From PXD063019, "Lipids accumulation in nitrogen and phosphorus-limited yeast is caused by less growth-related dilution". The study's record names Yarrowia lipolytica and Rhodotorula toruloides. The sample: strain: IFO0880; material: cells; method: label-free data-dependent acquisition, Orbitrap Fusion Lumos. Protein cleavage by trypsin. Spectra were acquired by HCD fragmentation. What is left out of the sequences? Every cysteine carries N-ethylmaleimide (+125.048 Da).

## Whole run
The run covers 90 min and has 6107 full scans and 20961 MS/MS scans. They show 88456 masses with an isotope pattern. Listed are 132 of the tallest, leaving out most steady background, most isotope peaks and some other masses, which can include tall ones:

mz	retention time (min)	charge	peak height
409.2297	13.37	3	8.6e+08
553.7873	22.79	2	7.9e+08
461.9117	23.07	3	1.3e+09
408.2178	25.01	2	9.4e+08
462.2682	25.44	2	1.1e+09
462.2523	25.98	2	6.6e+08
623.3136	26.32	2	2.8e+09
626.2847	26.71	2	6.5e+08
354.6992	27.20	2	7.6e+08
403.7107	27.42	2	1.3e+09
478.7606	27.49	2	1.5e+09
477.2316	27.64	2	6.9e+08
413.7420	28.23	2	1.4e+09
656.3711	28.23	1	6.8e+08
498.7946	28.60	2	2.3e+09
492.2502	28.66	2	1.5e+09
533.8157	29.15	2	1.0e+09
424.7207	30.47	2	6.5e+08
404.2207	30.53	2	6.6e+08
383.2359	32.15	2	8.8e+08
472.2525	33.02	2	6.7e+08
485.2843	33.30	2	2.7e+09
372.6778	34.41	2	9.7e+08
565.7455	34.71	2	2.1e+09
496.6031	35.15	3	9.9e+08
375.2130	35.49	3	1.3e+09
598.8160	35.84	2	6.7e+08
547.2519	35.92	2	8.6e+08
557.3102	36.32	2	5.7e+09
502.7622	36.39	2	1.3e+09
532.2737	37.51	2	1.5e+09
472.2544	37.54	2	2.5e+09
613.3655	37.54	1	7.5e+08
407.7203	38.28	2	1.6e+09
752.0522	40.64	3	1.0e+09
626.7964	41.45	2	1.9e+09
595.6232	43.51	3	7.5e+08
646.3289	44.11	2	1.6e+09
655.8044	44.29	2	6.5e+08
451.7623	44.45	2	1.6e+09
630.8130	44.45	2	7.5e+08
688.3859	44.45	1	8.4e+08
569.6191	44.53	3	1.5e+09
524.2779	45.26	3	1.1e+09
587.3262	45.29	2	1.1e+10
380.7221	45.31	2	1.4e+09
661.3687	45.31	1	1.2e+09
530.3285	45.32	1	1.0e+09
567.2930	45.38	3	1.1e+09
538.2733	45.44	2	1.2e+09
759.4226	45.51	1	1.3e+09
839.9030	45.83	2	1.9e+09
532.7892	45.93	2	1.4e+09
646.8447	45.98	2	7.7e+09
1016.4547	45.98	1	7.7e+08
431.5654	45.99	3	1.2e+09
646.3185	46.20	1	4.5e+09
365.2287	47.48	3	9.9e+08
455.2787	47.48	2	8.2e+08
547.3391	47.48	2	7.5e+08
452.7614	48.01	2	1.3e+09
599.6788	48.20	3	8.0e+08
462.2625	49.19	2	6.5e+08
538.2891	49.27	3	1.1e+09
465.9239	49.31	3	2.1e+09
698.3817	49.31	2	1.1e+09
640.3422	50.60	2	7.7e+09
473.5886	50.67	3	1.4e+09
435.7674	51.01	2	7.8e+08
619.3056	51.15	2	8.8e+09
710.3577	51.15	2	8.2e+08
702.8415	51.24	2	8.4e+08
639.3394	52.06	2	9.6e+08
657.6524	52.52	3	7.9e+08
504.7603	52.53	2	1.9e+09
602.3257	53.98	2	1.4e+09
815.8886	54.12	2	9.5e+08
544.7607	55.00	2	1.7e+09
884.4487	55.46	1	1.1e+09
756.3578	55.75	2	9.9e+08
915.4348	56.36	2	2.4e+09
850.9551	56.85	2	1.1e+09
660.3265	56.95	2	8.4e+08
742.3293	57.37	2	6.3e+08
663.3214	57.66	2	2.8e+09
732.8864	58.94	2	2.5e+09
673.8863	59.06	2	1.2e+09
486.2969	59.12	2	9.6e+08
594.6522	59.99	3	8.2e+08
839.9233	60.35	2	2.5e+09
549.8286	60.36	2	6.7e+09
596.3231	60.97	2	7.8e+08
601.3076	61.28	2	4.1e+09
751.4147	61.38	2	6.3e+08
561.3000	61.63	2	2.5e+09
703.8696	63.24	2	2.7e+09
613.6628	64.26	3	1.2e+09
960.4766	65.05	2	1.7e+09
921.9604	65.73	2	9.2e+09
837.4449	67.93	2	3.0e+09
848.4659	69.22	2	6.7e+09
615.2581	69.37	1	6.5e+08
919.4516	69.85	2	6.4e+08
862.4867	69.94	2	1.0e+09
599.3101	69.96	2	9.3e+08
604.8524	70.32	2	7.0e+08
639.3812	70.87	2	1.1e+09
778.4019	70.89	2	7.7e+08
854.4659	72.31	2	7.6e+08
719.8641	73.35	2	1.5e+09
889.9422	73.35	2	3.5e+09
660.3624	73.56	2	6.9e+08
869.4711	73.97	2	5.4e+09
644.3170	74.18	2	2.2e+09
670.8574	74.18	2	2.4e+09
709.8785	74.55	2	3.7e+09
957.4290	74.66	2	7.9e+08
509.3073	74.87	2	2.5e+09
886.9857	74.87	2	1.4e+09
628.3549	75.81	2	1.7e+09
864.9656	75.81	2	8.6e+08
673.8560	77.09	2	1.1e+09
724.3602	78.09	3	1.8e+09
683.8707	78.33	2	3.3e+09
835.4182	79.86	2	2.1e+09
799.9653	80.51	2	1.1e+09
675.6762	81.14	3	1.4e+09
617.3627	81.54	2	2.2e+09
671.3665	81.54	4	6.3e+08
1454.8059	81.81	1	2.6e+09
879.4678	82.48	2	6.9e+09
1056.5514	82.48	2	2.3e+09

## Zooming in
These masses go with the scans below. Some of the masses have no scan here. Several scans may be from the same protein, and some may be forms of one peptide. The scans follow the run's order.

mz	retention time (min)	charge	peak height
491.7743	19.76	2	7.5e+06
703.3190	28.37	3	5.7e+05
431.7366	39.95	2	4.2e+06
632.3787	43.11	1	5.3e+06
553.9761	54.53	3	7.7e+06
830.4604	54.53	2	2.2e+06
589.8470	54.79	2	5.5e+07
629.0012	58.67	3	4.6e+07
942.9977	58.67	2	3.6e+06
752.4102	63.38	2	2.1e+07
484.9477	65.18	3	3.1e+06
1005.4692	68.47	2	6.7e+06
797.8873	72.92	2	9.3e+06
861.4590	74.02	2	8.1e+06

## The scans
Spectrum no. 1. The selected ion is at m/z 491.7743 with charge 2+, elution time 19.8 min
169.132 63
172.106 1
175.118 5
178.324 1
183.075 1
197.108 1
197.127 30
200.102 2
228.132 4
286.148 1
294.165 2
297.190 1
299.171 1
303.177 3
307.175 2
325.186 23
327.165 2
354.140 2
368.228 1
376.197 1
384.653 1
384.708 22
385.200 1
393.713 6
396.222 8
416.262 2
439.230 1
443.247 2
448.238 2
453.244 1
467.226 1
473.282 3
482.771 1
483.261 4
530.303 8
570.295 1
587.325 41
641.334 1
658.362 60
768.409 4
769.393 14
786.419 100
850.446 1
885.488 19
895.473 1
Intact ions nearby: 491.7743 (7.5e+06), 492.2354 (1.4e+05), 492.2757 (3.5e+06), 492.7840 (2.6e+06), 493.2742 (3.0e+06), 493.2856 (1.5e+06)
Best match: PVQAGGGLQR
Probability: 0.90
Annotated peaks:
y8: 786.419
a2: 169.132
y7: 658.362
y6: 587.325
b2: 197.127
b3: 325.186
y9: 885.488
y8-17: 769.393
y5: 530.303
b4: 396.222
y8^2: 393.713
y1: 175.118
precursor-17^2: 483.261
int. VQ: 228.132
y4: 473.282
y2: 303.177
y6^2: 294.165
b3-18: 307.175
y9^2: 443.247
int. QA: 200.102
y3: 416.262
b5: 453.244
y2-17: 286.148
a4: 368.228
y8-17^2: 385.200
int. VQA: 299.171
a3: 297.190
y7-17: 641.334
precursor-18^2: 482.771
y6-17: 570.295
int. QA-28: 172.106

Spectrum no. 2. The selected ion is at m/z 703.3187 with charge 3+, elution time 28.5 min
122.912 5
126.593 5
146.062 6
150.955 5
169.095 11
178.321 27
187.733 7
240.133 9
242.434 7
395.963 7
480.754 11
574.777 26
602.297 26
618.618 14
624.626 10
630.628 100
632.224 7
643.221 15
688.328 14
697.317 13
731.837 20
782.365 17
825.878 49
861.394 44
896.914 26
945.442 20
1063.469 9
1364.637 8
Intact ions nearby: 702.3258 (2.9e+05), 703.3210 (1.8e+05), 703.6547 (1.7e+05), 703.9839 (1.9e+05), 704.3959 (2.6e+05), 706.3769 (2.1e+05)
Best match: (+42.01)-MAAAASSAGRAPMEELEMDK
Probability: 0.60
Source protein: Sulfite efflux pump SSU1 (Rt10032_c09g4066, A0A511KI39), if the peptide is right
Annotated peaks:
y15^2: 825.878
y16^2: 861.394
y17^2: 896.914
y14^2: 782.365
precursor-18^3: 697.317
a1: 146.062

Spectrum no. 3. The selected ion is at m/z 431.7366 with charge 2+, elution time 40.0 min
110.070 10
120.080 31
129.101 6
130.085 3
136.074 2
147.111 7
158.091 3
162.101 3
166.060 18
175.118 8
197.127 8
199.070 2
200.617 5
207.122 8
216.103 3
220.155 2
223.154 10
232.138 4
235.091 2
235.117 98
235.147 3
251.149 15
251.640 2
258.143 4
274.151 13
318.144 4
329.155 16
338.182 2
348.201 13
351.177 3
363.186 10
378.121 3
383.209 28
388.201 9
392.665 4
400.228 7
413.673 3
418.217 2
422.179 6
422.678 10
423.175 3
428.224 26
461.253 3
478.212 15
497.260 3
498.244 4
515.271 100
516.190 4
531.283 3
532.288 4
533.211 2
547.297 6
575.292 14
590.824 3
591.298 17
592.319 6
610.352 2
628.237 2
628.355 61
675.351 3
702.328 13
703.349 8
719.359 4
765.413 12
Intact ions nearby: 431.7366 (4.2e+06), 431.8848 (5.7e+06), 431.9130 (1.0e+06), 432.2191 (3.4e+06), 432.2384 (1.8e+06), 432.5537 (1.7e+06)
Best match: PHLPWGR
Probability: 0.99
Source protein: ATP-dependent RNA helicase (FGENESH: predicted gene_10.327, A0A0K3CIY5)
Annotated peaks:
y4: 515.271
b2: 235.117
y5: 628.355
y6^2: 383.209
int. HL: 251.149
b3: 348.201
y6: 765.413
int. HL-28: 223.154
H immonium: 110.070
a2: 207.122
y1: 175.118
y2: 232.138
y4-17: 498.244
y4^2: 258.143
y4-18: 497.260
y1-17: 158.091
y3: 418.217

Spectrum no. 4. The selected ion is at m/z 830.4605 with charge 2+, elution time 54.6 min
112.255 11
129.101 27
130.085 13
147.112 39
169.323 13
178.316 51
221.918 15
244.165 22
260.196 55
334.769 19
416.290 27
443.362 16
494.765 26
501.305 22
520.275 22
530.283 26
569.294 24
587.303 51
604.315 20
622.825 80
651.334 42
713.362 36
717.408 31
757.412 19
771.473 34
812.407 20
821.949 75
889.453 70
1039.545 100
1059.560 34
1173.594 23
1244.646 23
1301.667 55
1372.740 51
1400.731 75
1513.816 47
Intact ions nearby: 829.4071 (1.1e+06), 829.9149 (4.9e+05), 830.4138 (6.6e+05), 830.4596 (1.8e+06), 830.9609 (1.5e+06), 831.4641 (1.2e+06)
Best match: RNVYAIGDVANAGVIK
Probability: 0.99
Source protein: FAD/NAD(P)-binding domain-containing protein (AAT19DRAFT_10017, A0A2T0A1M3)
Annotated peaks:
b12^2: 622.825
precursor-17^2: 821.949
b14: 1400.731
b8: 889.453
y2: 260.196
b13: 1301.667
b11^2: 587.303
y14-17: 1372.740
b15: 1513.816
b13^2: 651.334
y1: 147.112
b10: 1059.560
y8: 771.473
b6: 717.408
y1-18: 129.101
y4: 416.290
b9^2: 494.765
b10^2: 530.283
b11: 1173.594
b12: 1244.646
b5: 604.315
b15^2: 757.412
y1-17: 130.085

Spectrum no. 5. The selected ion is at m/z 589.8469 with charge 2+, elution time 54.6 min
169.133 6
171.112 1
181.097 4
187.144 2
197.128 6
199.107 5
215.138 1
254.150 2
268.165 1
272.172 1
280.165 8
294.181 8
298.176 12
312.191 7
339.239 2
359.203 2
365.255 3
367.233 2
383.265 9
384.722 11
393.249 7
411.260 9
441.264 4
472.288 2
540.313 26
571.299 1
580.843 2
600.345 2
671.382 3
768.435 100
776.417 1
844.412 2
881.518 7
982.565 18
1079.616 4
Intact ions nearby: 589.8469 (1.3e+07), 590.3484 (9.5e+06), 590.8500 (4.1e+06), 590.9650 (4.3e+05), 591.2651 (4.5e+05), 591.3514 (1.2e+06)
Best match: VPTIPAQLSPR
Probability: 0.99
Source protein: ATP-dependent RNA helicase (FGENESH: predicted gene_10.327, A0A0K3CIY5)
Annotated peaks:
y7: 768.435
y10^2: 540.313
y9: 982.565
b3: 298.176
y7^2: 384.722
b4: 411.260
a4: 383.265
int. PTI-18: 294.181
b3-18: 280.165
y8: 881.518
b4-18: 393.249
int. PTI: 312.191
b2: 197.128
a2: 169.133
int. PT: 199.107
y10: 1079.616
int. PT-18: 181.097
y8^2: 441.264
y6: 671.382
precursor-18^2: 580.843
int. TI-28: 187.144
y5: 600.345
y4: 472.288
y3: 359.203
y2: 272.172
int. PT-28: 171.112
int. TI: 215.138

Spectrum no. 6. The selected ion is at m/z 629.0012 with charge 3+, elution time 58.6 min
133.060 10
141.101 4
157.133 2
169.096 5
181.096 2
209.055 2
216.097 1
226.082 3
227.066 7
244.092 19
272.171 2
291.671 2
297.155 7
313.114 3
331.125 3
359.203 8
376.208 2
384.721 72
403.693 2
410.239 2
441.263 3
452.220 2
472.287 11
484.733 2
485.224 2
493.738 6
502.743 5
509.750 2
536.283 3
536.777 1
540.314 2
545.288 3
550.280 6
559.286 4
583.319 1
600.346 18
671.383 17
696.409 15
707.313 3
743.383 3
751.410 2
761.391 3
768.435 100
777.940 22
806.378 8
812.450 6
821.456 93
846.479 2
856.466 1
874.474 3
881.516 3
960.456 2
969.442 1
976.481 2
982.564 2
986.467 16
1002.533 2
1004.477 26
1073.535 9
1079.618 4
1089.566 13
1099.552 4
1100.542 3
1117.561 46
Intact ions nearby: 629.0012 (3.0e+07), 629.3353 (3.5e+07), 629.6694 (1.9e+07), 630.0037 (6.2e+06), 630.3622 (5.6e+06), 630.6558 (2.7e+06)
Relative to scan 5, this peptide measures about 706.30 Da heavier. Shared peaks include that scan's y6, y7, y7^2, y8, y8^2, y9, y10 and y10^2. Shifted by that mass: that scan's b3 to 1004.477 (b9 here), b4 to 1117.561 (b10 here).
Best match: DQSYGRVPTIPAQLSPR
Probability: 0.99
Source protein: ATP-dependent RNA helicase (FGENESH: predicted gene_10.327, A0A0K3CIY5)
Annotated peaks:
y7: 768.435
y15^2: 821.456
y7^2: 384.721
b10: 1117.561
b9: 1004.477
y14^2: 777.940
b2: 244.092
y5: 600.346
y6: 671.383
b9-18: 986.467
y13^2: 696.409
a10: 1089.566
y4: 472.287
y3: 359.203
b7: 806.378
int. PAQ: 297.155
b2-17: 227.066
y15-18^2: 812.450
b10-18^2: 550.280
b9-18^2: 493.738
int. PA: 169.096
b9^2: 502.743
b10^2: 559.286
y10: 1079.618
b10-18: 1099.552
int. PA-28: 141.101
b3: 331.125
b3-18: 313.114
b2-18: 226.082
y8^2: 441.263
y8: 881.516
b6: 707.313
b10-17: 1100.542
y7-17^2: 376.208
y9: 982.564
y2: 272.171
y5-18^2: 291.671
y10^2: 540.314
a9: 976.481
b8^2: 452.220
int. IPAQ: 410.239
y7-17: 751.410
b7^2: 403.693
y5-17: 583.319
a2: 216.097

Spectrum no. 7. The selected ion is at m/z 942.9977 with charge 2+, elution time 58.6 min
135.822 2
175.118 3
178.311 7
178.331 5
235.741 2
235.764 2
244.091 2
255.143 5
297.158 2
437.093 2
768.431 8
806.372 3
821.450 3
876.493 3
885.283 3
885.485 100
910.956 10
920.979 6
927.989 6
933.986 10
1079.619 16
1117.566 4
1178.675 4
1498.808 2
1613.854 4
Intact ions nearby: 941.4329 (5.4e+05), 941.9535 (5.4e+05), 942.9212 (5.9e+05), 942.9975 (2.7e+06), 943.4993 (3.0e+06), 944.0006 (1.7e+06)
The same neutral mass as scan 6, at another charge and at about the same time. Shared peaks include scan 6's b2, b7, b10, y7, y10 and y15^2.
Best match: DQSYGRVPTIPAQLSPR
Probability: 0.90
Source protein: ATP-dependent RNA helicase (FGENESH: predicted gene_10.327, A0A0K3CIY5)
Annotated peaks:
y16^2: 885.485
y10: 1079.619
precursor-18^2: 933.986
y7: 768.431
y2-17: 255.143
b10: 1117.566
y11: 1178.675
b7: 806.372
y16-18^2: 876.493
y1: 175.118
y15^2: 821.450
b2: 244.091

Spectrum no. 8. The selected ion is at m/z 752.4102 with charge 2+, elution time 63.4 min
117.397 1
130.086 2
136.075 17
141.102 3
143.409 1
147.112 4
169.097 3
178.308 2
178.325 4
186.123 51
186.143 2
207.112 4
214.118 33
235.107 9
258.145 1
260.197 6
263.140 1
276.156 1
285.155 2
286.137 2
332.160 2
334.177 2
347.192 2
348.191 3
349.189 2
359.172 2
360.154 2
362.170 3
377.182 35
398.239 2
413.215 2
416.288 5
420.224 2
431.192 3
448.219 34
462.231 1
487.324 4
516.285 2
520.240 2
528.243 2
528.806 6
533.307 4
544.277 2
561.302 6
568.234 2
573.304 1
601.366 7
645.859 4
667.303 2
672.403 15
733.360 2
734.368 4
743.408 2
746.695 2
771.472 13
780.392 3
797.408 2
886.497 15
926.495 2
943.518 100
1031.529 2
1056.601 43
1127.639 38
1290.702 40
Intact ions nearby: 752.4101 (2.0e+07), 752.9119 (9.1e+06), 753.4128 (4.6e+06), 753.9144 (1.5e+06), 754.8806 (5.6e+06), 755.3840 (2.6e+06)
Against scan 4, this peptide measures about 156.10 Da lighter. The peaks in common include that scan's y1, y2, y4 and y8. Moved by the same mass: that scan's b5 to 448.219 (b4 here), b6 to 561.302 (b5 here).
Best match: NVYAIGDVANAGVIK
Probability: 0.99
Source protein: FAD/NAD(P)-binding domain-containing protein (AAT19DRAFT_10017, A0A2T0A1M3)
Annotated peaks:
y10: 943.518
a2: 186.123
y11: 1056.601
y13: 1290.702
y12: 1127.639
b3: 377.182
b4: 448.219
b2: 214.118
Y immonium: 136.075
y7: 672.403
y9: 886.497
y8: 771.472
int. YA: 235.107
y6: 601.366
b5: 561.302
y11^2: 528.806
y2: 260.197
y4: 416.288
y13^2: 645.859
int. YA-28: 207.112
y5: 487.324
a5: 533.307
y1: 147.112
b4-17: 431.192
int. YAI: 348.191
y10-17: 926.495
a4: 420.224
int. VYA: 334.177
y1-17: 130.086
int. VAN: 285.155
b3-18: 359.172
precursor-18^2: 743.408
a3: 349.189
b5-17: 544.277
int. IGD: 286.137
b3-17: 360.154
int. VY: 263.140

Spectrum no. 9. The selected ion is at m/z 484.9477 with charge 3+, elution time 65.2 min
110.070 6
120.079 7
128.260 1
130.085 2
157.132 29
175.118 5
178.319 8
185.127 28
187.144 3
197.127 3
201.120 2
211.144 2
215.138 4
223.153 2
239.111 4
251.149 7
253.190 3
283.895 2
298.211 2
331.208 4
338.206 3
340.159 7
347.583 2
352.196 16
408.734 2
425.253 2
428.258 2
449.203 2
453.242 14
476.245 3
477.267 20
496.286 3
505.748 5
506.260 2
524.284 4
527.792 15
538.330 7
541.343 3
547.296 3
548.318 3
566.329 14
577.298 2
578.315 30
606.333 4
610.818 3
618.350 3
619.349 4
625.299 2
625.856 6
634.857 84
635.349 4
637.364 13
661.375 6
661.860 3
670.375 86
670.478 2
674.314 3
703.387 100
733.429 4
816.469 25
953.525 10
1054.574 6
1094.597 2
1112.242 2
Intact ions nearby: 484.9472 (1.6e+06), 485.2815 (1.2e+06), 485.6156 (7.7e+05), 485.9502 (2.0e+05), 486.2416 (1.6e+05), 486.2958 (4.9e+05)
Best match: IALTTHLPQFGVR
Probability: 0.99
Source protein: ATP-dependent RNA helicase (FGENESH: predicted gene_10.327, A0A0K3CIY5)
Annotated peaks:
y6: 703.387
y12^2: 670.375
y11^2: 634.857
y10^2: 578.315
a2: 157.132
b2: 185.127
y7: 816.469
y8^2: 477.267
y6^2: 352.196
y9^2: 527.792
int. LTTH: 453.242
b6: 637.364
y8: 953.525
F immonium: 120.079
int. TTH: 340.159
int. HL: 251.149
H immonium: 110.070
y11-18^2: 625.856
y12-18^2: 661.375
y9: 1054.574
y1: 175.118
y3: 331.208
int. TH: 239.111
b6-18: 619.349
y5: 606.333
int. LT: 215.138
int. LT-18: 197.127
int. LT-28: 187.144
y12-17^2: 661.860
b3: 298.211
y7^2: 408.734
int. HL-28: 223.153
int. LP: 211.144

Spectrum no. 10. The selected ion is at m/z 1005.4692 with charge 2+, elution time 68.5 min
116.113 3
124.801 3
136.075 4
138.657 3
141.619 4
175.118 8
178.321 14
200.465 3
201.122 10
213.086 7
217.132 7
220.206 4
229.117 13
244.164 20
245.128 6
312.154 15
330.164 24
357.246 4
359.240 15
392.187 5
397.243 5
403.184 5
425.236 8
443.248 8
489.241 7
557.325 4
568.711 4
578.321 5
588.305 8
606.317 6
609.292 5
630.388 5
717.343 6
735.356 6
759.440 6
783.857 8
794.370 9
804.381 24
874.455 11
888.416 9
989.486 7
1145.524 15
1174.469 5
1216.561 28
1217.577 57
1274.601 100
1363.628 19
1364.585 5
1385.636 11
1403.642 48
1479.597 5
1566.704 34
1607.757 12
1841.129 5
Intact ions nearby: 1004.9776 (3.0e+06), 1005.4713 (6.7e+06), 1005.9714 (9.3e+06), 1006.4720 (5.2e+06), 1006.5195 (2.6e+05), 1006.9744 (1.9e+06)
Best match: LSSDPFFAEQSEDEALPK
Probability: 0.99
Source protein: Uncharacterized protein (FGENESH: predicted gene_5.106, A0A0K3CDS1)
Annotated peaks:
y11: 1216.561
y14^2: 804.381
y2: 244.164
y12: 1363.628
y10: 1145.524
y14: 1607.757
b2: 201.122
y8: 888.416
b7: 794.370
b4: 403.184
y3: 357.246
y5: 557.325
Probable second peptide in the scan: VETLYEGPMDDESAIAIR (2+, m/z 1004.98): y1 175.118, b2 229.117, b3 330.164, y3 359.240, b4 443.248, y6 630.388, b6 735.356, y8 874.455, y9 989.486, y11 1217.577, y12 1274.601, y13 1403.642, y14 1566.704

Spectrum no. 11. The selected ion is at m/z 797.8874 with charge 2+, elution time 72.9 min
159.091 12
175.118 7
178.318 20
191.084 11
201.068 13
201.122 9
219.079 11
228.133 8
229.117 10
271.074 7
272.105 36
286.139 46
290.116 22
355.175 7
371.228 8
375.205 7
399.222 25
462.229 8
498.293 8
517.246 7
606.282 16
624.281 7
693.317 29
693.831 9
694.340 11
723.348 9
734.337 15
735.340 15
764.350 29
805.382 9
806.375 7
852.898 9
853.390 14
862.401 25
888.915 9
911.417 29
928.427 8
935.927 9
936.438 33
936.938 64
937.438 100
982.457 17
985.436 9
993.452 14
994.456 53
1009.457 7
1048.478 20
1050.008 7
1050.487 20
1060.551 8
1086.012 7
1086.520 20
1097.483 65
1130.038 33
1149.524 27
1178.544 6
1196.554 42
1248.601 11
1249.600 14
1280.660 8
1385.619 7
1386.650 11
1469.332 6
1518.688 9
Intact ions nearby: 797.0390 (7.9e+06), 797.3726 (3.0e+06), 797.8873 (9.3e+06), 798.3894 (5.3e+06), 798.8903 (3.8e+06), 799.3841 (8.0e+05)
Best match: DLGLVDAFASGSGGGSGK
Probability: 0.99
Source protein: BY PROTMAP: gi|472584052|gb|EMS21668.1| AP-3 complex subunit beta-2 [Rhodosporidium toruloides NP11] gi|647400305|emb|CDR45660.1| RHTO0S11e03092g1_1 [Rhodosporidium toruloides] (FGENESH: predicted gene_3.112, A0A0K3CBA0)
Annotated peaks:
y13: 1097.483
b3: 286.139
y14: 1196.554
y11: 911.417
y10: 764.350
y9: 693.317
b4: 399.222
y12: 982.457
y8: 606.282
b2: 229.117
a2: 201.122
a4: 371.228
b5: 498.293
y6: 462.229
y14-18: 1178.544
Probable second peptide in the scan: MSALNPAWMHVTWGAGGSTQER (3+, m/z 796.37): y1 175.118, b2 219.079, b3 290.116, y7 734.337, y8 805.382, y9 862.401, y10 1048.478, y11 1149.524, y12 1248.601

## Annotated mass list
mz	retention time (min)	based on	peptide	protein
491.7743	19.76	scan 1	PVQAGGGLQR	-
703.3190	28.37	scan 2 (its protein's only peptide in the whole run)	(+42.01)-MAAAASSAGRAPMEELEMDK (uncertain)	Sulfite efflux pump SSU1 (A0A511KI39), if the peptide is right (rests on one peptide)
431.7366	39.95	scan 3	PHLPWGR	ATP-dependent RNA helicase (A0A0K3CIY5)
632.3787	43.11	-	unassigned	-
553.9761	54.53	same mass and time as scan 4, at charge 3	RNVYAIGDVANAGVIK	FAD/NAD(P)-binding domain-containing protein (A0A2T0A1M3)
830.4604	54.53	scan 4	RNVYAIGDVANAGVIK	FAD/NAD(P)-binding domain-containing protein (A0A2T0A1M3)
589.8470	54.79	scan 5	VPTIPAQLSPR	ATP-dependent RNA helicase (A0A0K3CIY5)
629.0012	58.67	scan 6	DQSYGRVPTIPAQLSPR	ATP-dependent RNA helicase (A0A0K3CIY5)
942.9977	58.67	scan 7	DQSYGRVPTIPAQLSPR	ATP-dependent RNA helicase (A0A0K3CIY5)
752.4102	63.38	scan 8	NVYAIGDVANAGVIK	FAD/NAD(P)-binding domain-containing protein (A0A2T0A1M3)
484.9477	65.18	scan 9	IALTTHLPQFGVR	ATP-dependent RNA helicase (A0A0K3CIY5)
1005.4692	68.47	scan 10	LSSDPFFAEQSEDEALPK	Uncharacterized protein (A0A0K3CDS1)
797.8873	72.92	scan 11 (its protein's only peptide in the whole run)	DLGLVDAFASGSGGGSGK	BY PROTMAP: gi|472584052|gb|EMS21668.1| AP-3 complex subunit beta-2 [Rhodosporidium toruloides NP11] gi|647400305|emb|CDR45660.1| RHTO0S11e03092g1_1 [Rhodosporidium toruloides] (A0A0K3CBA0) (rests on one peptide)
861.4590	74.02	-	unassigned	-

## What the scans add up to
- Scans 3, 5, 6, 7 and 9: 4 peptides of ATP-dependent RNA helicase (FGENESH: predicted gene_10.327, A0A0K3CIY5). These scans cover residues 220-232, 420-426 and 573-589 of its 756 residues.
- Scans 4 and 8: 2 peptides of FAD/NAD(P)-binding domain-containing protein (AAT19DRAFT_10017, A0A2T0A1M3). These scans cover residues 352-367 of its 469 residues.